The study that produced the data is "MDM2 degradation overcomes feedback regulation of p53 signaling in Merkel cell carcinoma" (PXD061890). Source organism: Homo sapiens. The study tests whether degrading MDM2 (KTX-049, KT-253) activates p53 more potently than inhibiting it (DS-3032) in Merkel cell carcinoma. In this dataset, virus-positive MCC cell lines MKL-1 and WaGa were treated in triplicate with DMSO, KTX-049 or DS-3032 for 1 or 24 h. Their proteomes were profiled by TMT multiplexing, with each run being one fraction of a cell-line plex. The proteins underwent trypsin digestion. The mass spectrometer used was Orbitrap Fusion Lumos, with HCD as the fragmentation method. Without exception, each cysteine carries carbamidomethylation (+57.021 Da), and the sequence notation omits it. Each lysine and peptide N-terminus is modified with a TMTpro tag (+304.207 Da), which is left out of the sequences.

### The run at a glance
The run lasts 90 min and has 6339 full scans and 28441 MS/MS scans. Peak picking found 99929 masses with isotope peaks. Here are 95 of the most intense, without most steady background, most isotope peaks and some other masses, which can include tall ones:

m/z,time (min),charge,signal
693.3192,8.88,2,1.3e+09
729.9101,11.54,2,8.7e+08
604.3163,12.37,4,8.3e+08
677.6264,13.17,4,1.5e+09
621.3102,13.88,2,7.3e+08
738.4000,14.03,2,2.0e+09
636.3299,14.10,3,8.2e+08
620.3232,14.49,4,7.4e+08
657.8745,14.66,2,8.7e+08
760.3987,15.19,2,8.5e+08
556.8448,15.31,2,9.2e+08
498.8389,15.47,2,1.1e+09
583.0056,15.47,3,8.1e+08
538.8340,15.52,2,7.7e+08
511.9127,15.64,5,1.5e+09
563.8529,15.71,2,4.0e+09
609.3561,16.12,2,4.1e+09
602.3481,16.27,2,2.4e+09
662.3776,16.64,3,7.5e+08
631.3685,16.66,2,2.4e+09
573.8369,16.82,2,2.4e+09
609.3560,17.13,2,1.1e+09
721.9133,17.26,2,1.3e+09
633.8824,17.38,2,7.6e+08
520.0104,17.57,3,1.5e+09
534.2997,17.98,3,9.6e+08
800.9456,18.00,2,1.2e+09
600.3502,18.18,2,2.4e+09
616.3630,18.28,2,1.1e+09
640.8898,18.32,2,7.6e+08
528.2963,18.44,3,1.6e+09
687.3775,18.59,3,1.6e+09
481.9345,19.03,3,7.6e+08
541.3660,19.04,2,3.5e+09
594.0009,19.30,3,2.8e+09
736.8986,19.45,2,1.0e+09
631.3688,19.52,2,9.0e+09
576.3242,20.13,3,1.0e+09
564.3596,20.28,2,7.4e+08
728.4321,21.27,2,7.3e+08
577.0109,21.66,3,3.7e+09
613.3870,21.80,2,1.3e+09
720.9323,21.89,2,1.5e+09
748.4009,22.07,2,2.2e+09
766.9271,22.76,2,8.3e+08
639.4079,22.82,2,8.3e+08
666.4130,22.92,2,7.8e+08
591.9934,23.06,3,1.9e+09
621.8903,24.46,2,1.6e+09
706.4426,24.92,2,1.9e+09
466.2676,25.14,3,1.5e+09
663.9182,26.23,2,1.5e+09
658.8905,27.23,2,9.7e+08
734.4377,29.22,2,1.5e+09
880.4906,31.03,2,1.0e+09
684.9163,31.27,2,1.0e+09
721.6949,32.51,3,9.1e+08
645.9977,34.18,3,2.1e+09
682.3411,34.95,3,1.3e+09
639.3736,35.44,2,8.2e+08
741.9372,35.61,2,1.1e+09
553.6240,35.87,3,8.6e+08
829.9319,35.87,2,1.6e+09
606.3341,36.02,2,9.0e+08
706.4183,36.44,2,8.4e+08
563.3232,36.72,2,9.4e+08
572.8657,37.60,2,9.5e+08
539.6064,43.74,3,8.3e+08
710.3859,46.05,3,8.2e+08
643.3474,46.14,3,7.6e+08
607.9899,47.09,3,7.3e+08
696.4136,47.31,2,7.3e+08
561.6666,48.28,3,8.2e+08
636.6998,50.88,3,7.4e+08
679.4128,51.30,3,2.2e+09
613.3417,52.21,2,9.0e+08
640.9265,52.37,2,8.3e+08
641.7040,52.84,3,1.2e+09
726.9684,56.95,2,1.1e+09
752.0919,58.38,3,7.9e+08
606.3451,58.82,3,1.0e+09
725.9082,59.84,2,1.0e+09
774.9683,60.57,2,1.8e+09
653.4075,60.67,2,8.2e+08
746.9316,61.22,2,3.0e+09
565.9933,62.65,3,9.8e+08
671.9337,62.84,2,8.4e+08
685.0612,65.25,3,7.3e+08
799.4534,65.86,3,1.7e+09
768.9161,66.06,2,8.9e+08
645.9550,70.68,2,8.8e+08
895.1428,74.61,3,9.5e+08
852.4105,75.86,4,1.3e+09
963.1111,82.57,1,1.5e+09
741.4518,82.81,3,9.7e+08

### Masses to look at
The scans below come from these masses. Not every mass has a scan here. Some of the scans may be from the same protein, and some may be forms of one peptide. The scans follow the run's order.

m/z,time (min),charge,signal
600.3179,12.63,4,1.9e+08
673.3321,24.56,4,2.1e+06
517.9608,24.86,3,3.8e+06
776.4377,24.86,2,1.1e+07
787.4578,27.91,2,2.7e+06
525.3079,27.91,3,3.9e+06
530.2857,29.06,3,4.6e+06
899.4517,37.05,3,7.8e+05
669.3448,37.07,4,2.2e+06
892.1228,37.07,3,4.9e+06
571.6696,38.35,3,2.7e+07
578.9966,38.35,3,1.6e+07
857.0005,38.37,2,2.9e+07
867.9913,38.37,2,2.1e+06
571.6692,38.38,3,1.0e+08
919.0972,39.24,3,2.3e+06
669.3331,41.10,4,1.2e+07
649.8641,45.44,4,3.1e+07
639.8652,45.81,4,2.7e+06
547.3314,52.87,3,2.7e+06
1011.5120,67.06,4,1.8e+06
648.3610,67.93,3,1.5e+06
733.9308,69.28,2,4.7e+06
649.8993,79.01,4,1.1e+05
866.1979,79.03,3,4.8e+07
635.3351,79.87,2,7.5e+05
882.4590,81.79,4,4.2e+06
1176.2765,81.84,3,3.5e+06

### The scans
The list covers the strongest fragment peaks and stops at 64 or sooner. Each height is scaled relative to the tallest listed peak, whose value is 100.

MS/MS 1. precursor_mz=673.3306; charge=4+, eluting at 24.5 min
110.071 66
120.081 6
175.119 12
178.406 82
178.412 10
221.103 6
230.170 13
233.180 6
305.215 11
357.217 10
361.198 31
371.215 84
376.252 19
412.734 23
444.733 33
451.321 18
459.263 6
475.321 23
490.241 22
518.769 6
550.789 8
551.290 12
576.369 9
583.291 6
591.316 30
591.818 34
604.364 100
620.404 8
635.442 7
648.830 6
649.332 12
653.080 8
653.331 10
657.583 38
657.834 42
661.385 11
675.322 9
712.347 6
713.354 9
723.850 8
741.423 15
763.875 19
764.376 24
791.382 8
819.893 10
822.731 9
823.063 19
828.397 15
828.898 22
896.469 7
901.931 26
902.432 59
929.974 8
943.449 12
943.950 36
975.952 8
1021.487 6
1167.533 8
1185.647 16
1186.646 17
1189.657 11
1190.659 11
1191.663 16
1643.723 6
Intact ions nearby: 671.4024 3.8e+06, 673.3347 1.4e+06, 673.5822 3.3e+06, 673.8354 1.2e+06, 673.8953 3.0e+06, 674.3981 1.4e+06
Hits:
1) AVEHM(ox)FETEDGSKDEWR, probability 0.99
Ion assignments:
110.071 66 Imm-H
120.081 6 Imm-F
175.119 12 y1+
178.406 82 unassigned
178.412 10 unassigned
221.103 6 unassigned
230.170 13 unassigned
233.180 6 unassigned
305.215 11 cleaved tag
357.217 10 unassigned
361.198 31 y2+
371.215 84 b4++
376.252 19 b1+
412.734 23 unassigned
444.733 33 b5++
451.321 18 unassigned
459.263 6 unassigned
475.321 23 b2+
490.241 22 y3+
518.769 6 unassigned
550.789 8 unassigned
551.290 12 unassigned
576.369 9 a3+
583.291 6 unassigned
591.316 30 y7++
591.818 34 y7++ 13C
604.364 100 b3+
620.404 8 unassigned
635.442 7 unassigned
648.830 6 y8++
649.332 12 unassigned
653.080 8 unassigned
653.331 10 unassigned
657.583 38 unassigned
657.834 42 unassigned
661.385 11 unassigned
675.322 9 unassigned
712.347 6 unassigned
713.354 9 y9++
723.850 8 unassigned
741.423 15 b4+
763.875 19 y10++
764.376 24 y10++ 13C
791.382 8 unassigned
819.893 10 unassigned
822.731 9 unassigned
823.063 19 unassigned
828.397 15 y11++
828.898 22 y11++ 13C
896.469 7 unassigned
901.931 26 y12++
902.432 59 unassigned
929.974 8 unassigned
943.449 12 unassigned
943.950 36 unassigned
975.952 8 unassigned
1021.487 6 unassigned
1167.533 8 unassigned
1185.647 16 unassigned
1186.646 17 unassigned
1189.657 11 unassigned
1190.659 11 unassigned
1191.663 16 unassigned
1643.723 6 unassigned

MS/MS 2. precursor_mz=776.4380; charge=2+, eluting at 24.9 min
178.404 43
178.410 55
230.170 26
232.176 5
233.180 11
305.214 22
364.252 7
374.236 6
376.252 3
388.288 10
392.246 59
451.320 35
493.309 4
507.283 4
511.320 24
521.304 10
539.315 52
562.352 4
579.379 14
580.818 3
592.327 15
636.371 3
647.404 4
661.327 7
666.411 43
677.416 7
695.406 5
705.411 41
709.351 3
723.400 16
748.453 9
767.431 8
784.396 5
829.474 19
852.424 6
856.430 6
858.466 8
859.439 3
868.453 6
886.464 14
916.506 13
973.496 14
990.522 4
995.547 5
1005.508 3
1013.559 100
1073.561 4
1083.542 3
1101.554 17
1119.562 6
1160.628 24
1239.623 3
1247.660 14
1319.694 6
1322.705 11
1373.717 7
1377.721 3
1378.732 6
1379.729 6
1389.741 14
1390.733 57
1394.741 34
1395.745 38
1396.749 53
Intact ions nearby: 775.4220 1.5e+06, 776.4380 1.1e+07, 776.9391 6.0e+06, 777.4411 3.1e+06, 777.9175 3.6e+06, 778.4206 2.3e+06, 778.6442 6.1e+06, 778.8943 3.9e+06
Hits:
1) SFPSYSQK, probability 0.99
Ion assignments:
178.404 43 unassigned
178.410 55 unassigned
230.170 26 unassigned
232.176 5 unassigned
233.180 11 unassigned
305.214 22 cleaved tag
364.252 7 a1+
374.236 6 unassigned
376.252 3 unassigned
388.288 10 unassigned
392.246 59 b1+
451.320 35 y1+
493.309 4 unassigned
507.283 4 y6++
511.320 24 a2+
521.304 10 b2-H2O+
539.315 52 b2+
562.352 4 y2-NH3+
579.379 14 y2+
580.818 3 y7++
592.327 15 unassigned
636.371 3 b3+
647.404 4 unassigned
661.327 7 unassigned
666.411 43 y3+
677.416 7 unassigned
695.406 5 a4+
705.411 41 unassigned
709.351 3 unassigned
723.400 16 b4+
748.453 9 unassigned
767.431 8 precursor-H2O++
784.396 5 unassigned
829.474 19 y4+
852.424 6 unassigned
856.430 6 unassigned
858.466 8 a5+
859.439 3 unassigned
868.453 6 b5-H2O+
886.464 14 b5+
916.506 13 y5+
973.496 14 b6+
990.522 4 unassigned
995.547 5 y6-H2O+
1005.508 3 unassigned
1013.559 100 y6+
1073.561 4 a7+
1083.542 3 b7-H2O+
1101.554 17 b7+
1119.562 6 unassigned
1160.628 24 y7+
1239.623 3 unassigned
1247.660 14 unassigned
1319.694 6 unassigned
1322.705 11 unassigned
1373.717 7 unassigned
1377.721 3 unassigned
1378.732 6 unassigned
1379.729 6 unassigned
1389.741 14 unassigned
1390.733 57 unassigned
1394.741 34 unassigned
1395.745 38 unassigned
1396.749 53 unassigned

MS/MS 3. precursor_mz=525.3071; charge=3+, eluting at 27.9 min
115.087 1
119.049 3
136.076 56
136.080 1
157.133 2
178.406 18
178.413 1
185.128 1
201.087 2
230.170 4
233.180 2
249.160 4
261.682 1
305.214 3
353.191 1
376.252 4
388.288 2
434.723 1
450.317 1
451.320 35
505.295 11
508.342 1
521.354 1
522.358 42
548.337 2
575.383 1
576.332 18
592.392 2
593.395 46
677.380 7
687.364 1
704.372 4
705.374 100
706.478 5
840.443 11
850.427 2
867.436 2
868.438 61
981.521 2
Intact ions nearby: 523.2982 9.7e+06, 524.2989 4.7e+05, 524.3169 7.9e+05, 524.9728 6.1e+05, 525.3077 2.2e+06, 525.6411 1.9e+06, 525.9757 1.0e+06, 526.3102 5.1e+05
Hits:
1) AEAEYIAAK, probability 0.99
Ion assignments:
115.087 1 unassigned
119.049 3 unassigned
136.076 56 Imm-Y
136.080 1 unassigned
157.133 2 int IA-CO
178.406 18 unassigned
178.413 1 unassigned
185.128 1 int IA
201.087 2 int EA
230.170 4 unassigned
233.180 2 unassigned
249.160 4 unassigned
261.682 1 y2++
305.214 3 cleaved tag
353.191 1 unassigned
376.252 4 b1+
388.288 2 unassigned
434.723 1 unassigned
450.317 1 unassigned
451.320 35 y1+
505.295 11 b2+
508.342 1 unassigned
521.354 1 unassigned
522.358 42 y2+
548.337 2 a3+
575.383 1 y3-H2O+
576.332 18 b3+
592.392 2 unassigned
593.395 46 y3+
677.380 7 a4+
687.364 1 b4-H2O+
704.372 4 unassigned
705.374 100 b4+
706.478 5 y4+
840.443 11 a5+
850.427 2 b5-H2O+
867.436 2 unassigned
868.438 61 b5+
981.521 2 b6+

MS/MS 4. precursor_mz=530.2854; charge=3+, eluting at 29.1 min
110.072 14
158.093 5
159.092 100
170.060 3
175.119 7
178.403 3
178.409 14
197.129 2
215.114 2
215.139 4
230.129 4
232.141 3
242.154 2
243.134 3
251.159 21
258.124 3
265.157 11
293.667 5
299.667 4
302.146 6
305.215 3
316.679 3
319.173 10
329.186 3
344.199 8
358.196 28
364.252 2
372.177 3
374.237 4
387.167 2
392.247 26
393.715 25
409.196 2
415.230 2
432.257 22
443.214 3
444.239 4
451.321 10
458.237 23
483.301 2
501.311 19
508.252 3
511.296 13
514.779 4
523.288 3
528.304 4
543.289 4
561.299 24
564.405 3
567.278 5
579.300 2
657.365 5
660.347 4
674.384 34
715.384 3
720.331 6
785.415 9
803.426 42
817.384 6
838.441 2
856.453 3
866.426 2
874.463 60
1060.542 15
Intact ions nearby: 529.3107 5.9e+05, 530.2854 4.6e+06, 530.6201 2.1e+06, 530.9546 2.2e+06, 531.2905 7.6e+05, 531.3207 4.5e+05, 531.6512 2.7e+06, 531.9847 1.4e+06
Hits:
1) SHWAELEISGR, probability 0.99
Ion assignments:
110.072 14 Imm-H
158.093 5 y1-NH3+
159.092 100 Imm-W
170.060 3 unassigned
175.119 7 y1+
178.403 3 unassigned
178.409 14 unassigned
197.129 2 unassigned
215.114 2 y2-NH3+
215.139 4 int EL-CO
230.129 4 int WA-CO
232.141 3 y2+
242.154 2 unassigned
243.134 3 int EL
251.159 21 unassigned
258.124 3 int WA
265.157 11 b2++
293.667 5 unassigned
299.667 4 unassigned
302.146 6 y3-NH3+
305.215 3 cleaved tag
316.679 3 unassigned
319.173 10 y3+
329.186 3 y6-NH3++
344.199 8 unassigned
358.196 28 b3++
364.252 2 a1+
372.177 3 int ELE
374.237 4 unassigned
387.167 2 int WAE
392.247 26 b1+
393.715 25 b4++
409.196 2 unassigned
415.230 2 y4-NH3+
432.257 22 y4+
443.214 3 int AELE
444.239 4 unassigned
451.321 10 unassigned
458.237 23 b5++
483.301 2 unassigned
501.311 19 a2+
508.252 3 unassigned
511.296 13 b2-H2O+
514.779 4 b6++
523.288 3 unassigned
528.304 4 unassigned
543.289 4 y5-H2O+
561.299 24 y5+
564.405 3 unassigned
567.278 5 unassigned
579.300 2 b7++
657.365 5 unassigned
660.347 4 unassigned
674.384 34 y6+
715.384 3 b3+
720.331 6 unassigned
785.415 9 y7-H2O+
803.426 42 y7+
817.384 6 unassigned
838.441 2 unassigned
856.453 3 y8-H2O+
866.426 2 unassigned
874.463 60 y8+
1060.542 15 y9+

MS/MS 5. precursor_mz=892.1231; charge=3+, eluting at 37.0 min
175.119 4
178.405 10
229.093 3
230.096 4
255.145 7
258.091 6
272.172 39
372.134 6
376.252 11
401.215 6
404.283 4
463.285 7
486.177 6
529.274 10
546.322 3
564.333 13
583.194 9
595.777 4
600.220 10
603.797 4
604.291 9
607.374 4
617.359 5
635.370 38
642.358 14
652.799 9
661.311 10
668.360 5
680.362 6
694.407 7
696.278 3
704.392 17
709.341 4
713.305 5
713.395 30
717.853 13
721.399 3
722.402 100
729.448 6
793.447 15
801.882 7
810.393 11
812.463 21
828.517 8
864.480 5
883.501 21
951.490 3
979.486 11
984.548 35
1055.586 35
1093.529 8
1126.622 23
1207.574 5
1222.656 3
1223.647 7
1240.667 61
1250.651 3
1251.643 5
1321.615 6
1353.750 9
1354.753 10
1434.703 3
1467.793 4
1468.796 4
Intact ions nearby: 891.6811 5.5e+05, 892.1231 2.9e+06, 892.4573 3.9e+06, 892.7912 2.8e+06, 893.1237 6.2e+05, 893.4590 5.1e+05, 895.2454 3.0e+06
Hits:
1) ASTASPCNNNINAATAVALQEPR, probability 0.99
Ion assignments:
175.119 4 y1+
178.405 10 unassigned
229.093 3 int NN
230.096 4 int PC-CO
255.145 7 y2-NH3+
258.091 6 int PC
272.172 39 y2+
372.134 6 int PCN
376.252 11 b1+
401.215 6 y3+
404.283 4 unassigned
463.285 7 b2+
486.177 6 int PCNN
529.274 10 y4+
546.322 3 b3-H2O+
564.333 13 b3+
583.194 9 unassigned
595.777 4 unassigned
600.220 10 int PCNNN
603.797 4 unassigned
604.291 9 unassigned
607.374 4 a4+
617.359 5 b4-H2O+
635.370 38 b4+
642.358 14 y5+
652.799 9 unassigned
661.311 10 unassigned
668.360 5 unassigned
680.362 6 unassigned
694.407 7 a5+
696.278 3 unassigned
704.392 17 b5-H2O+
709.341 4 unassigned
713.305 5 int PCNNNI
713.395 30 y6+
717.853 13 unassigned
721.399 3 unassigned
722.402 100 b5+
729.448 6 unassigned
793.447 15 unassigned
801.882 7 unassigned
810.393 11 unassigned
812.463 21 y7+
828.517 8 unassigned
864.480 5 unassigned
883.501 21 y8+
951.490 3 a7+
979.486 11 b7+
984.548 35 y9+
1055.586 35 y10+
1093.529 8 b8+
1126.622 23 y11+
1207.574 5 b9+
1222.656 3 y12-H2O+
1223.647 7 y12-NH3+
1240.667 61 y12+
1250.651 3 unassigned
1251.643 5 unassigned
1321.615 6 b10+
1353.750 9 y13+
1354.753 10 y13+ 13C
1434.703 3 b11+
1467.793 4 y14+
1468.796 4 y14+ 13C

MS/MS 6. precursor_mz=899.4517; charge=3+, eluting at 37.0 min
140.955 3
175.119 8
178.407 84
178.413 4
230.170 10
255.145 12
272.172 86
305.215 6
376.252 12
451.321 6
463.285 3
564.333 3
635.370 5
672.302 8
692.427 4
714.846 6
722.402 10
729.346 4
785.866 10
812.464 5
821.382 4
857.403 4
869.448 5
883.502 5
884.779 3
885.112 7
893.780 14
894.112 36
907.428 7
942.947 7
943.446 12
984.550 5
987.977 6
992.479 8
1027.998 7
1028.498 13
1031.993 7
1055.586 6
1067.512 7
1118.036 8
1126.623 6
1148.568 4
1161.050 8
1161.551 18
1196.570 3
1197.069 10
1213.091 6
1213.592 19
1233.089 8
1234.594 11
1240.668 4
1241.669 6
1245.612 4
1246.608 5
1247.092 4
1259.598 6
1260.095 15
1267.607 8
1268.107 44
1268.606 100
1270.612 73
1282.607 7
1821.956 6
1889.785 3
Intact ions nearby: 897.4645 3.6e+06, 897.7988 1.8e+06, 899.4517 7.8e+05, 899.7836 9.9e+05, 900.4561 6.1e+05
Hits: none found

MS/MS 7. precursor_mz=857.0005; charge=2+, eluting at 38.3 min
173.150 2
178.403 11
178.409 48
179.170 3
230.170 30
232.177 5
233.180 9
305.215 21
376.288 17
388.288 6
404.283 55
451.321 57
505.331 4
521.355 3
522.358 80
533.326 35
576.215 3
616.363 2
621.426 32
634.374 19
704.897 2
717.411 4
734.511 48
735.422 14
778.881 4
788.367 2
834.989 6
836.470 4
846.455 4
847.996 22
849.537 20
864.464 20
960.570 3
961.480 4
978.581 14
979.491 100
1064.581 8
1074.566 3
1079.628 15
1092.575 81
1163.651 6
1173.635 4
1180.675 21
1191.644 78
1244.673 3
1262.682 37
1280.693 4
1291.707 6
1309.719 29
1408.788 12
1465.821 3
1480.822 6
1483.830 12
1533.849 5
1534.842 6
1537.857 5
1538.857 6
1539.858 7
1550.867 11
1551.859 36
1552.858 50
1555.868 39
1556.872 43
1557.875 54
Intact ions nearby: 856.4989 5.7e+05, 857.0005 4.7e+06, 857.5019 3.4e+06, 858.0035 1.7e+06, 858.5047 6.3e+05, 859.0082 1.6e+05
Hits:
1) VETTEDLVAK, probability 0.99
Ion assignments:
173.150 2 unassigned
178.403 11 unassigned
178.409 48 unassigned
179.170 3 unassigned
230.170 30 unassigned
232.177 5 unassigned
233.180 9 unassigned
305.215 21 cleaved tag
376.288 17 a1+
388.288 6 unassigned
404.283 55 b1+
451.321 57 y1+
505.331 4 a2+
521.355 3 unassigned
522.358 80 y2+
533.326 35 b2+
576.215 3 unassigned
616.363 2 b3-H2O+
621.426 32 y3+
634.374 19 b3+
704.897 2 unassigned
717.411 4 b4-H2O+
734.511 48 y4+
735.422 14 b4+
778.881 4 unassigned
788.367 2 unassigned
834.989 6 unassigned
836.470 4 a5+
846.455 4 b5-H2O+
847.996 22 precursor-H2O++
849.537 20 y5+
864.464 20 b5+
960.570 3 y6-H2O+
961.480 4 b6-H2O+
978.581 14 y6+
979.491 100 b6+
1064.581 8 a7+
1074.566 3 b7-H2O+
1079.628 15 y7+
1092.575 81 b7+
1163.651 6 y8-NH3+
1173.635 4 b8-H2O+
1180.675 21 y8+
1191.644 78 b8+
1244.673 3 b9-H2O+
1262.682 37 b9+
1280.693 4 unassigned
1291.707 6 y9-H2O+
1309.719 29 y9+
1408.788 12 unassigned
1465.821 3 unassigned
1480.822 6 unassigned
1483.830 12 unassigned
1533.849 5 unassigned
1534.842 6 unassigned
1537.857 5 unassigned
1538.857 6 unassigned
1539.858 7 unassigned
1550.867 11 unassigned
1551.859 36 unassigned
1552.858 50 unassigned
1555.868 39 unassigned
1556.872 43 unassigned
1557.875 54 unassigned

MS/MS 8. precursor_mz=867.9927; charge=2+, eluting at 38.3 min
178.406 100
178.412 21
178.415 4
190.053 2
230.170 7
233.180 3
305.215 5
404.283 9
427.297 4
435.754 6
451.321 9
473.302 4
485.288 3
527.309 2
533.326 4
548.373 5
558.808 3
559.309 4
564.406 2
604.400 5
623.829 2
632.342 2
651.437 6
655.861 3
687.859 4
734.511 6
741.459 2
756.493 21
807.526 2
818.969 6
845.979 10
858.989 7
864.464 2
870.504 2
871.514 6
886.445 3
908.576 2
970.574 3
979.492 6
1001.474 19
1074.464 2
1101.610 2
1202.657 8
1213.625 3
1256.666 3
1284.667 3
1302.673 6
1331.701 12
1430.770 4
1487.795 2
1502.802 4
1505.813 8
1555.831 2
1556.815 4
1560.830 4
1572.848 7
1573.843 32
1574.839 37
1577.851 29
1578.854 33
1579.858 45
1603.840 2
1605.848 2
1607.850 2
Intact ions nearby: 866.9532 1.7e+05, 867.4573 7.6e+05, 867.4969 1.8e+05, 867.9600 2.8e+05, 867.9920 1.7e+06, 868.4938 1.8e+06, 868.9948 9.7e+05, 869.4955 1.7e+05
Against scan 7, the neutral mass is about 21.98 Da heavier. The peaks in common include scan 7's b1+, b2+, b5+, y1+ and y4+. Moved by the same mass: scan 7's b6+ to 1001.474, b8+ to 1213.625, b9+ to 1284.667, y5+ to 871.514, y7+ to 1101.610.
Hits:
1) VETTEDLVAK plus a sodium ion in place of a proton (+21.982 Da), site not determined, probability 0.90
Ion assignments:
178.406 100 unassigned
178.412 21 unassigned
178.415 4 unassigned
190.053 2 unassigned
230.170 7 unassigned
233.180 3 unassigned
305.215 5 cleaved tag
404.283 9 b1+
427.297 4 unassigned
435.754 6 unassigned
451.321 9 y1+
473.302 4 unassigned
485.288 3 unassigned
527.309 2 unassigned
533.326 4 b2+
548.373 5 unassigned
558.808 3 unassigned
559.309 4 unassigned
564.406 2 unassigned
604.400 5 y3-NH3+
623.829 2 unassigned
632.342 2 unassigned
651.437 6 unassigned
655.861 3 unassigned
687.859 4 unassigned
734.511 6 y4+
741.459 2 unassigned
756.493 21 unassigned
807.526 2 unassigned
818.969 6 unassigned
845.979 10 unassigned
858.989 7 precursor-H2O++
864.464 2 b5+
870.504 2 unassigned
871.514 6 y5+
886.445 3 unassigned
908.576 2 unassigned
970.574 3 unassigned
979.492 6 unassigned
1001.474 19 b6+
1074.464 2 unassigned
1101.610 2 y7+
1202.657 8 y8+
1213.625 3 b8+
1256.666 3 a9+
1284.667 3 b9+
1302.673 6 unassigned
1331.701 12 y9+
1430.770 4 unassigned
1487.795 2 unassigned
1502.802 4 unassigned
1505.813 8 unassigned
1555.831 2 unassigned
1556.815 4 unassigned
1560.830 4 unassigned
1572.848 7 unassigned
1573.843 32 unassigned
1574.839 37 unassigned
1577.851 29 unassigned
1578.854 33 unassigned
1579.858 45 unassigned
1603.840 2 unassigned
1605.848 2 unassigned
1607.850 2 unassigned

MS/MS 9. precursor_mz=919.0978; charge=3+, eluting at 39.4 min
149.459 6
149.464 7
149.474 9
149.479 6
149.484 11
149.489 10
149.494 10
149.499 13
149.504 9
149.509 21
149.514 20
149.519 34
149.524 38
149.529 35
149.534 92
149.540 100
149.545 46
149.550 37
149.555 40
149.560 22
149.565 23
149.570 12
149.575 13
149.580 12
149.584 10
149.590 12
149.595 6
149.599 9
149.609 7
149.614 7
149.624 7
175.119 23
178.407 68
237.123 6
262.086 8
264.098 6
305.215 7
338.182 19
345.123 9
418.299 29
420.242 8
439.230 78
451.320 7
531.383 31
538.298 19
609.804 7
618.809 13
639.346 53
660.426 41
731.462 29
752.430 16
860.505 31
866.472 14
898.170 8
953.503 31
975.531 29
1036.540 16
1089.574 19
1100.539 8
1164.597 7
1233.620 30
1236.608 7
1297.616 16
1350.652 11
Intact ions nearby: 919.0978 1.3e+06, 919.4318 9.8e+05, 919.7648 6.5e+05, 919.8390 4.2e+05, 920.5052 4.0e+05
Hits: unassigned

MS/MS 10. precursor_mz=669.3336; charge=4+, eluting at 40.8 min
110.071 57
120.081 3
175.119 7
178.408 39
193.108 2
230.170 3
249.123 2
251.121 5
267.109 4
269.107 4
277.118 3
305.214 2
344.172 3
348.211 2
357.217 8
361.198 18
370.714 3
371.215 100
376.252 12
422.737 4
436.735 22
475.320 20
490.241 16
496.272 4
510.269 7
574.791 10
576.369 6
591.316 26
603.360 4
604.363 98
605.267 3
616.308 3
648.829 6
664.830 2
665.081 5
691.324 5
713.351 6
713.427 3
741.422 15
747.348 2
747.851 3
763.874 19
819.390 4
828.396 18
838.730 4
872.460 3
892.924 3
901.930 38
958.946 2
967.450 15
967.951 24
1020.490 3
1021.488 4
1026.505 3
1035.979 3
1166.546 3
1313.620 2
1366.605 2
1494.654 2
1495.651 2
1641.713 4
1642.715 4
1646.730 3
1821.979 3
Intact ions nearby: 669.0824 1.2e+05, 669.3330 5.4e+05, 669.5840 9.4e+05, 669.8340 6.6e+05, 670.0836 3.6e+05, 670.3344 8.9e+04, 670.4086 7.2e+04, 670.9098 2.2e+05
Compared with scan 1, the neutral mass is about 15.99 Da lighter. Recurring here: scan 1's y2+, y3+, y7++, y8++, y9++, y10++, y11++ and y12++. Moved by the same mass, divided by the ion's charge: that scan's b5++ to 436.735.
Hits:
1) AVEHMFETEDGSKDEWR, probability 0.99
Ion assignments:
110.071 57 Imm-H
120.081 3 Imm-F
175.119 7 y1+
178.408 39 unassigned
193.108 2 unassigned
230.170 3 unassigned
249.123 2 int FE-CO
251.121 5 unassigned
267.109 4 int EH
269.107 4 int HM
277.118 3 int FE
305.214 2 cleaved tag
344.172 3 y2-NH3+
348.211 2 unassigned
357.217 8 unassigned
361.198 18 y2+
370.714 3 unassigned
371.215 100 b4++
376.252 12 b1+
422.737 4 unassigned
436.735 22 b5++
475.320 20 b2+
490.241 16 y3+
496.272 4 unassigned
510.269 7 b6++
574.791 10 b7++
576.369 6 a3+
591.316 26 y7++
603.360 4 unassigned
604.363 98 b3+
605.267 3 y4+
616.308 3 b8-H2O++
648.829 6 y8++
664.830 2 precursor-H2O++++
665.081 5 precursor-NH3++++
691.324 5 unassigned
713.351 6 y9++
713.427 3 a4+
741.422 15 b4+
747.348 2 b10++
747.851 3 b10++ 13C
763.874 19 y10++
819.390 4 unassigned
828.396 18 y11++
838.730 4 unassigned
872.460 3 b5+
892.924 3 y12-H2O++
901.930 38 y12++
958.946 2 y13-NH3++
967.450 15 y13++
967.951 24 y13++ 13C
1020.490 3 unassigned
1021.488 4 unassigned
1026.505 3 unassigned
1035.979 3 y14++
1166.546 3 unassigned
1313.620 2 unassigned
1366.605 2 unassigned
1494.654 2 unassigned
1495.651 2 unassigned
1641.713 4 unassigned
1642.715 4 unassigned
1646.730 3 unassigned
1821.979 3 unassigned

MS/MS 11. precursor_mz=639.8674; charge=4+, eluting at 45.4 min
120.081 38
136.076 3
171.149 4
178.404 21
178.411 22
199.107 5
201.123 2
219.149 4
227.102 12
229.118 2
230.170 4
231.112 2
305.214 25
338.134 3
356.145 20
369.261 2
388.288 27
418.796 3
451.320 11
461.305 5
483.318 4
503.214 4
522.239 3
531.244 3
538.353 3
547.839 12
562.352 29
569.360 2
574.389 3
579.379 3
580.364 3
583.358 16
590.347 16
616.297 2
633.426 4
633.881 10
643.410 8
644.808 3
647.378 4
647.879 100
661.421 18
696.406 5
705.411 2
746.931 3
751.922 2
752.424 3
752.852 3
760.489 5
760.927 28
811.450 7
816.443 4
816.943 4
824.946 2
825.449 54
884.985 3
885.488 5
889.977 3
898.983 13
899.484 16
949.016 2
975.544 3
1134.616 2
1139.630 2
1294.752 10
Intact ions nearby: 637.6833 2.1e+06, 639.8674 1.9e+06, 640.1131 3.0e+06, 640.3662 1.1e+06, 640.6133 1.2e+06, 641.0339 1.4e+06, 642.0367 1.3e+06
Hits:
1) KVEEAEPEEFVVE(-h2o)K, probability 0.85
2) anything else, probability 0.15
Ion assignments:
120.081 38 Imm-F
136.076 3 unassigned
171.149 4 unassigned
178.404 21 unassigned
178.411 22 unassigned
199.107 5 int EP-CO
201.123 2 int VE-CO
219.149 4 unassigned
227.102 12 int EP
229.118 2 int VE
230.170 4 unassigned
231.112 2 unassigned
305.214 25 cleaved tag
338.134 3 int EPE-H2O
356.145 20 int EPE
369.261 2 b1++
388.288 27 unassigned
418.796 3 b2++
451.320 11 y1+
461.305 5 unassigned
483.318 4 b3++
503.214 4 int PEEF
522.239 3 unassigned
531.244 3 unassigned
538.353 3 unassigned
547.839 12 b4++
562.352 29 y2+
569.360 2 unassigned
574.389 3 unassigned
579.379 3 unassigned
580.364 3 unassigned
583.358 16 b5++
590.347 16 unassigned
616.297 2 unassigned
633.426 4 unassigned
633.881 10 unassigned
643.410 8 y3-H2O+
644.808 3 unassigned
647.378 4 unassigned
647.879 100 b6++
661.421 18 y3+
696.406 5 b7++
705.411 2 unassigned
746.931 3 unassigned
751.922 2 b8-H2O++
752.424 3 b8-H2O++ 13C
752.852 3 unassigned
760.489 5 y4+
760.927 28 b8++
811.450 7 unassigned
816.443 4 b9-H2O++
816.943 4 b9-H2O++ 13C
824.946 2 unassigned
825.449 54 b9++
884.985 3 unassigned
885.488 5 unassigned
889.977 3 b10-H2O++
898.983 13 b10++
899.484 16 b10++ 13C
949.016 2 unassigned
975.544 3 unassigned
1134.616 2 unassigned
1139.630 2 unassigned
1294.752 10 b6+

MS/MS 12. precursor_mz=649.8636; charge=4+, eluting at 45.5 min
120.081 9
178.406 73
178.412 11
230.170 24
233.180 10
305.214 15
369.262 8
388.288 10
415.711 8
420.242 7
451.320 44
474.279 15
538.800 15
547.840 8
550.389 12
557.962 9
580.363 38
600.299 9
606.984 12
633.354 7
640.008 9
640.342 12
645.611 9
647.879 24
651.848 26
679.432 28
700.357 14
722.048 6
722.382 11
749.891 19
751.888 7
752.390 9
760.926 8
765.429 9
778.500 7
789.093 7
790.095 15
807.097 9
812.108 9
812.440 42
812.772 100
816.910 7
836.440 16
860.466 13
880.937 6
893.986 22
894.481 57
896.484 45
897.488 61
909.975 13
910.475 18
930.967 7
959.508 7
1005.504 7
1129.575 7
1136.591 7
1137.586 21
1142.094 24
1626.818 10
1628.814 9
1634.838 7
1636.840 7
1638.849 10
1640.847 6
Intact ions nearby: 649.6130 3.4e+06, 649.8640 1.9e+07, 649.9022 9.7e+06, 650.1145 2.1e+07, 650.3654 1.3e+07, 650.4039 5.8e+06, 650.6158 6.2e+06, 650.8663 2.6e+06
Against scan 11, the neutral mass is about 39.98 Da heavier. Recurring here: that scan's b1++, b4++, b6++, b8++ and y1+.
Hits:
1) KVEEAEPEEFVVEK + a sodium ion in place of a proton (+21.982 Da) (site open), probability 0.90
Ion assignments:
120.081 9 Imm-F
178.406 73 unassigned
178.412 11 unassigned
230.170 24 unassigned
233.180 10 unassigned
305.214 15 cleaved tag
369.262 8 b1++
388.288 10 unassigned
415.711 8 unassigned
420.242 7 unassigned
451.320 44 y1+
474.279 15 unassigned
538.800 15 y6++
547.840 8 b4++
550.389 12 unassigned
557.962 9 unassigned
580.363 38 y2+
600.299 9 unassigned
606.984 12 unassigned
633.354 7 unassigned
640.008 9 unassigned
640.342 12 unassigned
645.611 9 precursor-NH3++++
647.879 24 b6++
651.848 26 y8++
679.432 28 y3+
700.357 14 unassigned
722.048 6 unassigned
722.382 11 unassigned
749.891 19 unassigned
751.888 7 y10++
752.390 9 y10++ 13C
760.926 8 b8++
765.429 9 unassigned
778.500 7 y4+
789.093 7 unassigned
790.095 15 unassigned
807.097 9 unassigned
812.108 9 unassigned
812.440 42 unassigned
812.772 100 unassigned
816.910 7 unassigned
836.440 16 b9++
860.466 13 unassigned
880.937 6 y12++
893.986 22 unassigned
894.481 57 unassigned
896.484 45 unassigned
897.488 61 unassigned
909.975 13 b10++
910.475 18 b10++ 13C
930.967 7 unassigned
959.508 7 b11++
1005.504 7 unassigned
1129.575 7 unassigned
1136.591 7 unassigned
1137.586 21 unassigned
1142.094 24 unassigned
1626.818 10 unassigned
1628.814 9 unassigned
1634.838 7 unassigned
1636.840 7 unassigned
1638.849 10 unassigned
1640.847 6 unassigned

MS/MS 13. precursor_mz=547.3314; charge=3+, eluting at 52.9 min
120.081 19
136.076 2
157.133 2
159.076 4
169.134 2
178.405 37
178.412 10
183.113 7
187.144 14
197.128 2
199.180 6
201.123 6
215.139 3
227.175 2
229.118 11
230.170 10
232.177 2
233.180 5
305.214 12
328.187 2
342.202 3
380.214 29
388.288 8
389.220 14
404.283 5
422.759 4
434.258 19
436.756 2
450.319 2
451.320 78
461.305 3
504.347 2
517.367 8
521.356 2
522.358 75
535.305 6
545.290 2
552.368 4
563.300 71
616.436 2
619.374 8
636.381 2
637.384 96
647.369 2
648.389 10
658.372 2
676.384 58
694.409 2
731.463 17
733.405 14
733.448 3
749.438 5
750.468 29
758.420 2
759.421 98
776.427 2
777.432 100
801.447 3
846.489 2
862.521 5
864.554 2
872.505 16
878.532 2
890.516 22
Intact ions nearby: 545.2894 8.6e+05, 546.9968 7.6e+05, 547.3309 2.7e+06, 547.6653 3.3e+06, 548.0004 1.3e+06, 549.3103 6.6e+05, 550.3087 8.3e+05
Hits:
1) EEITILDAK, probability 0.99
Ion assignments:
120.081 19 unassigned
136.076 2 unassigned
157.133 2 unassigned
159.076 4 unassigned
169.134 2 unassigned
178.405 37 unassigned
178.412 10 unassigned
183.113 7 unassigned
187.144 14 int IT-CO
197.128 2 int IT-H2O
199.180 6 int IL-CO
201.123 6 int LD-CO
215.139 3 int IT
227.175 2 int IL
229.118 11 int LD
230.170 10 unassigned
232.177 2 unassigned
233.180 5 unassigned
305.214 12 cleaved tag
328.187 2 unassigned
342.202 3 int ILD
380.214 29 unassigned
388.288 8 unassigned
389.220 14 unassigned
404.283 5 unassigned
422.759 4 unassigned
434.258 19 b1+
436.756 2 unassigned
450.319 2 unassigned
451.320 78 y1+
461.305 3 unassigned
504.347 2 y2-H2O+
517.367 8 unassigned
521.356 2 unassigned
522.358 75 y2+
535.305 6 a2+
545.290 2 b2-H2O+
552.368 4 unassigned
563.300 71 b2+
616.436 2 unassigned
619.374 8 y3-H2O+
636.381 2 unassigned
637.384 96 y3+
647.369 2 unassigned
648.389 10 a3+
658.372 2 b3-H2O+
676.384 58 b3+
694.409 2 unassigned
731.463 17 unassigned
733.405 14 unassigned
733.448 3 y4-NH3+
749.438 5 a4+
750.468 29 y4+
758.420 2 unassigned
759.421 98 b4-H2O+
776.427 2 unassigned
777.432 100 b4+
801.447 3 unassigned
846.489 2 unassigned
862.521 5 a5+
864.554 2 unassigned
872.505 16 b5-H2O+
878.532 2 unassigned
890.516 22 b5+

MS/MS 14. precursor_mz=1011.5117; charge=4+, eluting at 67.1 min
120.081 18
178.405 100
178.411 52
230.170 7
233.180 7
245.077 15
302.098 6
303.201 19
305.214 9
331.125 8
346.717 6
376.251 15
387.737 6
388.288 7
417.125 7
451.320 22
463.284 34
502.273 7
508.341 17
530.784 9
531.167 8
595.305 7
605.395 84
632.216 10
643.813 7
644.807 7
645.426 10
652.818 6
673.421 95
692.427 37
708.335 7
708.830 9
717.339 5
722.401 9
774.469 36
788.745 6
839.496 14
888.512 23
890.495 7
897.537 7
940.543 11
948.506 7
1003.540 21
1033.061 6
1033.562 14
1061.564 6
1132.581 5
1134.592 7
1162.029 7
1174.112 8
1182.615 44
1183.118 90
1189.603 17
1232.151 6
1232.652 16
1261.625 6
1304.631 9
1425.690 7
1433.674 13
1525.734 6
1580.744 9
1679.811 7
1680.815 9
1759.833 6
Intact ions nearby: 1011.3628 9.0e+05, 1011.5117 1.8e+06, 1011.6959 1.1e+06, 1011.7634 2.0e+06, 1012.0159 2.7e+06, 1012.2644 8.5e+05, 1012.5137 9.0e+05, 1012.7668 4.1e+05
Hits:
1) ASPITNDGEDEFVPSDGLDKDEYTFSPGK, probability 0.99
Ion assignments:
120.081 18 Imm-F
178.405 100 unassigned
178.411 52 unassigned
230.170 7 unassigned
233.180 7 unassigned
245.077 15 int ED
302.098 6 int DGE
303.201 19 y3++
305.214 9 cleaved tag
331.125 8 int TND
346.717 6 y4++
376.251 15 b1+
387.737 6 unassigned
388.288 7 unassigned
417.125 7 int DGED
451.320 22 y1+
463.284 34 b2+
502.273 7 unassigned
508.341 17 y2+
530.784 9 unassigned
531.167 8 unassigned
595.305 7 unassigned
605.395 84 y3+
632.216 10 unassigned
643.813 7 unassigned
644.807 7 unassigned
645.426 10 a4+
652.818 6 unassigned
673.421 95 b4+
692.427 37 y4+
708.335 7 unassigned
708.830 9 unassigned
717.339 5 unassigned
722.401 9 unassigned
774.469 36 b5+
788.745 6 y16+++
839.496 14 y5+
888.512 23 b6+
890.495 7 y10++
897.537 7 unassigned
940.543 11 y6+
948.506 7 unassigned
1003.540 21 b7+
1033.061 6 y13++
1033.562 14 y13++ 13C
1061.564 6 unassigned
1132.581 5 unassigned
1134.592 7 unassigned
1162.029 7 unassigned
1174.112 8 y16-NH3++
1182.615 44 y16++
1183.118 90 y16++ 13C
1189.603 17 b9+
1232.151 6 y17++
1232.652 16 y8+
1261.625 6 unassigned
1304.631 9 b10+
1425.690 7 unassigned
1433.674 13 b11+
1525.734 6 unassigned
1580.744 9 b12+
1679.811 7 b13+
1680.815 9 b13+ 13C
1759.833 6 b14-NH3+

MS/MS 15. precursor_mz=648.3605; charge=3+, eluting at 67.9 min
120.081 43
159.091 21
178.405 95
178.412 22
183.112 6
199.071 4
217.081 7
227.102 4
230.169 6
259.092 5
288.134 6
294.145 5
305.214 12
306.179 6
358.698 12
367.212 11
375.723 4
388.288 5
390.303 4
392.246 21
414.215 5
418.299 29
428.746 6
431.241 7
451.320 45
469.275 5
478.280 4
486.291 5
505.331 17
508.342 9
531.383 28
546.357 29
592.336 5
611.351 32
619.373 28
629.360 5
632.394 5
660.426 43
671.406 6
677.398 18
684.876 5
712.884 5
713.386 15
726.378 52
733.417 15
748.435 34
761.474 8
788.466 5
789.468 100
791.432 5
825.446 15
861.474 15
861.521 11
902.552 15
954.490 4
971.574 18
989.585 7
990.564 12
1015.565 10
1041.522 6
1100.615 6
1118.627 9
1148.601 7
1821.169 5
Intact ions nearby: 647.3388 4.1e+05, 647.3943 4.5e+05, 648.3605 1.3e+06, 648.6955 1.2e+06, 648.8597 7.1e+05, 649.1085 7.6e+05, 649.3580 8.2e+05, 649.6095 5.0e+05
Hits:
1) LIEEISEVDCK, probability 0.99
Ion assignments:
120.081 43 unassigned
159.091 21 unassigned
178.405 95 unassigned
178.412 22 unassigned
183.112 6 unassigned
199.071 4 int SE-H2O
217.081 7 int SE
227.102 4 unassigned
230.169 6 unassigned
259.092 5 int EE
288.134 6 unassigned
294.145 5 unassigned
305.214 12 cleaved tag
306.179 6 y2++
358.698 12 unassigned
367.212 11 unassigned
375.723 4 unassigned
388.288 5 unassigned
390.303 4 a1+
392.246 21 unassigned
414.215 5 unassigned
418.299 29 b1+
428.746 6 unassigned
431.241 7 unassigned
451.320 45 y1+
469.275 5 unassigned
478.280 4 unassigned
486.291 5 unassigned
505.331 17 unassigned
508.342 9 unassigned
531.383 28 b2+
546.357 29 unassigned
592.336 5 unassigned
611.351 32 y2+
619.373 28 unassigned
629.360 5 unassigned
632.394 5 unassigned
660.426 43 b3+
671.406 6 unassigned
677.398 18 unassigned
684.876 5 unassigned
712.884 5 unassigned
713.386 15 unassigned
726.378 52 y3+
733.417 15 unassigned
748.435 34 unassigned
761.474 8 a4+
788.466 5 unassigned
789.468 100 b4+
791.432 5 unassigned
825.446 15 y4+
861.474 15 unassigned
861.521 11 unassigned
902.552 15 b5+
954.490 4 y5+
971.574 18 b6-H2O+
989.585 7 b6+
990.564 12 unassigned
1015.565 10 unassigned
1041.522 6 y6+
1100.615 6 b7-H2O+
1118.627 9 b7+
1148.601 7 unassigned
1821.169 5 unassigned

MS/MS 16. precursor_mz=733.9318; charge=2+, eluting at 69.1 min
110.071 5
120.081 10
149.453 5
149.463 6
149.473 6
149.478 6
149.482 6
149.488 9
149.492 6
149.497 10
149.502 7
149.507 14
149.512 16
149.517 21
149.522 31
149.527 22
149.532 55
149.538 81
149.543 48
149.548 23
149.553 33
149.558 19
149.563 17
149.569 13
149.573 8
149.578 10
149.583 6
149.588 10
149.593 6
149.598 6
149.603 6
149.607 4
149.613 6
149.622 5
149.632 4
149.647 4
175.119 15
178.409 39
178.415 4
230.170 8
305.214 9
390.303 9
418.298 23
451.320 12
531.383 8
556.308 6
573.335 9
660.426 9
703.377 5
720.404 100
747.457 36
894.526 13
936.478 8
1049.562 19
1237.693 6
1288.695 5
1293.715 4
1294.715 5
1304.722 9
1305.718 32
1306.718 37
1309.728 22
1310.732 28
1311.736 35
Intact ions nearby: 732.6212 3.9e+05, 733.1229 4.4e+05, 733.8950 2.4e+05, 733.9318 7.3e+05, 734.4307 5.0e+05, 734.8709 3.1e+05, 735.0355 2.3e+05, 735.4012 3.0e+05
Hits:
1) IITDFPSLTR, probability 0.99
Ion assignments:
110.071 5 unassigned
120.081 10 Imm-F
149.453 5 unassigned
149.463 6 unassigned
149.473 6 unassigned
149.478 6 unassigned
149.482 6 unassigned
149.488 9 unassigned
149.492 6 unassigned
149.497 10 unassigned
149.502 7 unassigned
149.507 14 unassigned
149.512 16 unassigned
149.517 21 unassigned
149.522 31 unassigned
149.527 22 unassigned
149.532 55 unassigned
149.538 81 unassigned
149.543 48 unassigned
149.548 23 unassigned
149.553 33 unassigned
149.558 19 unassigned
149.563 17 unassigned
149.569 13 unassigned
149.573 8 unassigned
149.578 10 unassigned
149.583 6 unassigned
149.588 10 unassigned
149.593 6 unassigned
149.598 6 unassigned
149.603 6 unassigned
149.607 4 unassigned
149.613 6 unassigned
149.622 5 unassigned
149.632 4 unassigned
149.647 4 unassigned
175.119 15 y1+
178.409 39 unassigned
178.415 4 unassigned
230.170 8 unassigned
305.214 9 cleaved tag
390.303 9 a1+
418.298 23 b1+
451.320 12 unassigned
531.383 8 b2+
556.308 6 y5-NH3+
573.335 9 y5+
660.426 9 unassigned
703.377 5 y6-NH3+
720.404 100 y6+
747.457 36 b4+
894.526 13 b5+
936.478 8 y8+
1049.562 19 y9+
1237.693 6 unassigned
1288.695 5 unassigned
1293.715 4 unassigned
1294.715 5 unassigned
1304.722 9 unassigned
1305.718 32 unassigned
1306.718 37 unassigned
1309.728 22 unassigned
1310.732 28 unassigned
1311.736 35 unassigned

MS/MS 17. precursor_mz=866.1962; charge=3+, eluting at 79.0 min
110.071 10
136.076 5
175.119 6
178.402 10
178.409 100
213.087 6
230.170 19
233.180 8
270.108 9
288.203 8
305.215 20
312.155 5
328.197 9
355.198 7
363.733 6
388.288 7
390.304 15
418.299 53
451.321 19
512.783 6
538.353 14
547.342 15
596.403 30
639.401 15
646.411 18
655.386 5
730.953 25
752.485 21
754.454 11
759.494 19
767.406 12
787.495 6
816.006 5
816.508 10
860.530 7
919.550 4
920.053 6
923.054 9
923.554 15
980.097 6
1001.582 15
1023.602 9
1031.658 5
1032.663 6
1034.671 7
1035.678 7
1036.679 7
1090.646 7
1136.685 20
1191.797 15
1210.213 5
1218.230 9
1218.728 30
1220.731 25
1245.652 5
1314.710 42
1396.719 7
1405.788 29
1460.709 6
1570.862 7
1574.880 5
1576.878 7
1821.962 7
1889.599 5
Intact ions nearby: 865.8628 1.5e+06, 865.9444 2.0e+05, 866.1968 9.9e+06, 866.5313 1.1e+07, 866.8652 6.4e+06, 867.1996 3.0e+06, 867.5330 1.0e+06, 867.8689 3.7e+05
Hits:
1) IEVIKPGDLGVDLTSK, probability 0.99
Ion assignments:
110.071 10 unassigned
136.076 5 unassigned
175.119 6 unassigned
178.402 10 unassigned
178.409 100 unassigned
213.087 6 unassigned
230.170 19 unassigned
233.180 8 unassigned
270.108 9 int PGD
288.203 8 unassigned
305.215 20 cleaved tag
312.155 5 unassigned
328.197 9 unassigned
355.198 7 unassigned
363.733 6 unassigned
388.288 7 unassigned
390.304 15 a1+
418.299 53 b1+
451.321 19 y1+
512.783 6 unassigned
538.353 14 y2+
547.342 15 b2+
596.403 30 b5++
639.401 15 y3+
646.411 18 b3+
655.386 5 unassigned
730.953 25 b8++
752.485 21 y4+
754.454 11 unassigned
759.494 19 b4+
767.406 12 unassigned
787.495 6 b9++
816.006 5 b10++
816.508 10 b10++ 13C
860.530 7 precursor-NH3+++
919.550 4 y12++
920.053 6 y12++ 13C
923.054 9 b12++
923.554 15 b12++ 13C
980.097 6 unassigned
1001.582 15 unassigned
1023.602 9 y7+
1031.658 5 unassigned
1032.663 6 unassigned
1034.671 7 unassigned
1035.678 7 unassigned
1036.679 7 unassigned
1090.646 7 unassigned
1136.685 20 y8+
1191.797 15 b5+
1210.213 5 unassigned
1218.230 9 unassigned
1218.728 30 unassigned
1220.731 25 unassigned
1245.652 5 unassigned
1314.710 42 unassigned
1396.719 7 unassigned
1405.788 29 y11+
1460.709 6 unassigned
1570.862 7 unassigned
1574.880 5 unassigned
1576.878 7 unassigned
1821.962 7 unassigned
1889.599 5 unassigned

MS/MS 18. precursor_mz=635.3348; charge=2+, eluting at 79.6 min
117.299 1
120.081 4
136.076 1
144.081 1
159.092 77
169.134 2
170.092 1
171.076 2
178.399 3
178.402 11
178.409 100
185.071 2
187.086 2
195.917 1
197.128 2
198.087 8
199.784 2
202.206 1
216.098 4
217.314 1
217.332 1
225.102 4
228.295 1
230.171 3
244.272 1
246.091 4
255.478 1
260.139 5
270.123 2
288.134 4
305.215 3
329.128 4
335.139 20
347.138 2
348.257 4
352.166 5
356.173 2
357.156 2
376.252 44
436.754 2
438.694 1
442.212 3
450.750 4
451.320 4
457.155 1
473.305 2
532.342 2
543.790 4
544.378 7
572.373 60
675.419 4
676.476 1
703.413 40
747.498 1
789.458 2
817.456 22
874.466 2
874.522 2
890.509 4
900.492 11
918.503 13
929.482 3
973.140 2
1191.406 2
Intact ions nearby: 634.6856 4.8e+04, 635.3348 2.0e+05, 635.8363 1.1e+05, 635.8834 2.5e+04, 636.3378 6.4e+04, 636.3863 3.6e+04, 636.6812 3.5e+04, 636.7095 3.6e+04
Hits:
1) APVMNTWF, probability 0.98
Ion assignments:
117.299 1 unassigned
120.081 4 Imm-F
136.076 1 unassigned
144.081 1 unassigned
159.092 77 Imm-W
169.134 2 int PV-CO
170.092 1 unassigned
171.076 2 unassigned
178.399 3 unassigned
178.402 11 unassigned
178.409 100 unassigned
185.071 2 unassigned
187.086 2 unassigned
195.917 1 unassigned
197.128 2 int PV
198.087 8 int NT-H2O
199.784 2 unassigned
202.206 1 unassigned
216.098 4 int NT
217.314 1 unassigned
217.332 1 unassigned
225.102 4 unassigned
228.295 1 unassigned
230.171 3 unassigned
244.272 1 unassigned
246.091 4 int MN
255.478 1 unassigned
260.139 5 int TW-CO
270.123 2 int TW-H2O
288.134 4 int TW
305.215 3 cleaved tag
329.128 4 int MNT-H2O
335.139 20 unassigned
347.138 2 int MNT
348.257 4 a1+
352.166 5 y2+
356.173 2 unassigned
357.156 2 unassigned
376.252 44 b1+
436.754 2 unassigned
438.694 1 unassigned
442.212 3 int PVMN
450.750 4 unassigned
451.320 4 unassigned
457.155 1 unassigned
473.305 2 b2+
532.342 2 unassigned
543.790 4 unassigned
544.378 7 a3+
572.373 60 b3+
675.419 4 a4+
676.476 1 unassigned
703.413 40 b4+
747.498 1 unassigned
789.458 2 a5+
817.456 22 b5+
874.466 2 unassigned
874.522 2 unassigned
890.509 4 a6+
900.492 11 b6-H2O+
918.503 13 b6+
929.482 3 unassigned
973.140 2 unassigned
1191.406 2 unassigned

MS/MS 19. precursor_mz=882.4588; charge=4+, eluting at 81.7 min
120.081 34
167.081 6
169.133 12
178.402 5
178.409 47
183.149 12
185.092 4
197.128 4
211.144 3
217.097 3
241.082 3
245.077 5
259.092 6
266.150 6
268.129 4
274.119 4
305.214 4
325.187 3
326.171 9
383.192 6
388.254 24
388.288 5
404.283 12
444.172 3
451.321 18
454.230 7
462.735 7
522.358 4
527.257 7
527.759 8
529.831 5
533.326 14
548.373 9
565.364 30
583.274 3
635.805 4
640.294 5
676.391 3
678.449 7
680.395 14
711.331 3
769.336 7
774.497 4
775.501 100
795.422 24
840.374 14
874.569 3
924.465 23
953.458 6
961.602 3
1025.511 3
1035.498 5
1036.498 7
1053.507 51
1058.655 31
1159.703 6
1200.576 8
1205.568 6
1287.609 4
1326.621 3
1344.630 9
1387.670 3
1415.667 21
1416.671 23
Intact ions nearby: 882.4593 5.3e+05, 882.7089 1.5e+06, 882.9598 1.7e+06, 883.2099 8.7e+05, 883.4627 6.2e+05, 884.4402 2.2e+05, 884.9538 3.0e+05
Hits:
1) VEFDEEFSGAPVEGAGEEALTPSVPINK, probability 0.99
Ion assignments:
120.081 34 Imm-F
167.081 6 int PS-H2O
169.133 12 int PV-CO
178.402 5 unassigned
178.409 47 unassigned
183.149 12 int PI-CO
185.092 4 int PS
197.128 4 int PV
211.144 3 int PI
217.097 3 unassigned
241.082 3 int EE-H2O
245.077 5 int DE
259.092 6 int EE
266.150 6 unassigned
268.129 4 unassigned
274.119 4 unassigned
305.214 4 cleaved tag
325.187 3 int PIN
326.171 9 int PVE
383.192 6 int PVEG
388.254 24 y4++
388.288 5 unassigned
404.283 12 b1+
444.172 3 unassigned
451.321 18 y1+
454.230 7 int PVEGA
462.735 7 unassigned
522.358 4 unassigned
527.257 7 unassigned
527.759 8 unassigned
529.831 5 y7++
533.326 14 b2+
548.373 9 unassigned
565.364 30 y2+
583.274 3 unassigned
635.805 4 unassigned
640.294 5 unassigned
676.391 3 unassigned
678.449 7 y3+
680.395 14 b3+
711.331 3 unassigned
769.336 7 unassigned
774.497 4 unassigned
775.501 100 y4+
795.422 24 b4+
840.374 14 unassigned
874.569 3 y5+
924.465 23 b5+
953.458 6 unassigned
961.602 3 y6+
1025.511 3 a6+
1035.498 5 b6-H2O+
1036.498 7 unassigned
1053.507 51 b6+
1058.655 31 y7+
1159.703 6 y8+
1200.576 8 b7+
1205.568 6 unassigned
1287.609 4 b8+
1326.621 3 b9-H2O+
1344.630 9 b9+
1387.670 3 a10+
1415.667 21 b10+
1416.671 23 b10+ 13C

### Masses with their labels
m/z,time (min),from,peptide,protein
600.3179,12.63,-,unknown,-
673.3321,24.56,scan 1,AVEHM(ox)FETEDGSKDEWR,SPIN1
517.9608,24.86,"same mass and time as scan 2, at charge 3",SFPSYSQK,TOP2B
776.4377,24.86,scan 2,SFPSYSQK,TOP2B
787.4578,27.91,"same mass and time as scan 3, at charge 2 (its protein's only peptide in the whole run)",AEAEYIAAK,GORAB (rests on one peptide)
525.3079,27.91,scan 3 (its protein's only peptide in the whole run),AEAEYIAAK,GORAB (rests on one peptide)
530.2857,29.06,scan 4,SHWAELEISGR,CNOT6L
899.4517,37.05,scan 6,unknown,-
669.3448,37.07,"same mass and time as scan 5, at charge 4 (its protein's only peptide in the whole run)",ASTASPCNNNINAATAVALQEPR,LARP4 (rests on one peptide)
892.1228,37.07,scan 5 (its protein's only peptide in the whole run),ASTASPCNNNINAATAVALQEPR,LARP4 (rests on one peptide)
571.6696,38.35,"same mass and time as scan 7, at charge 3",VETTEDLVAK,ETFB
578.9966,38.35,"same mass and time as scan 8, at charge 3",VETTEDLVAK with a sodium ion in place of a proton (+21.982 Da); the site is not settled,ETFB
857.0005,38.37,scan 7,VETTEDLVAK,ETFB
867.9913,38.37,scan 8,"VETTEDLVAK, carrying a sodium ion in place of a proton (+21.982 Da) at an undetermined site",ETFB
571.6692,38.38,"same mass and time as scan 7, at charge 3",VETTEDLVAK,ETFB
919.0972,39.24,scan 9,unknown,-
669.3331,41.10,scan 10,AVEHMFETEDGSKDEWR,SPIN1
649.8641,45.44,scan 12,"KVEEAEPEEFVVEK plus a sodium ion in place of a proton (+21.982 Da), site not determined",CBX3
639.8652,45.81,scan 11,KVEEAEPEEFVVE(-h2o)K,CBX3
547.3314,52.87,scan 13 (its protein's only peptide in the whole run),EEITILDAK,FHDC1 (rests on one peptide)
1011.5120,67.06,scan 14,ASPITNDGEDEFVPSDGLDKDEYTFSPGK,TOP2B
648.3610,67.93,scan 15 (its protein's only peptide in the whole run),LIEEISEVDCK,ZNF292 (rests on one peptide)
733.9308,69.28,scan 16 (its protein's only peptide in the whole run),IITDFPSLTR,MANSC1 (rests on one peptide)
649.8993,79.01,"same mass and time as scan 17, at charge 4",IEVIKPGDLGVDLTSK,ETFB
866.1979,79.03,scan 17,IEVIKPGDLGVDLTSK,ETFB
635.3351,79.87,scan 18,APVMNTWF,SPIN1 (or a close relative)
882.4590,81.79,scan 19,VEFDEEFSGAPVEGAGEEALTPSVPINK,TOP2B
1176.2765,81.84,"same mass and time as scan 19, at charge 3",VEFDEEFSGAPVEGAGEEALTPSVPINK,TOP2B

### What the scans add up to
- Scans 1, 10 and 18: 2 peptides of Spindlin-1 (SPIN1, Q9Y657). These scans cover residues 136-152 and 159-166 of its 262 residues. 1 of the peptides could also come from a close relative.
- Scans 2, 14 and 19: 3 peptides of DNA topoisomerase 2-beta (TOP2B, Q02880). These scans cover residues 1272-1299, 1399-1427 and 1449-1456 of its 1626 residues.
- Scans 7, 8 and 17: 2 peptides of Electron transfer flavoprotein subunit beta (ETFB, P38117). These scans cover residues 206-221 and 239-248 of its 255 residues.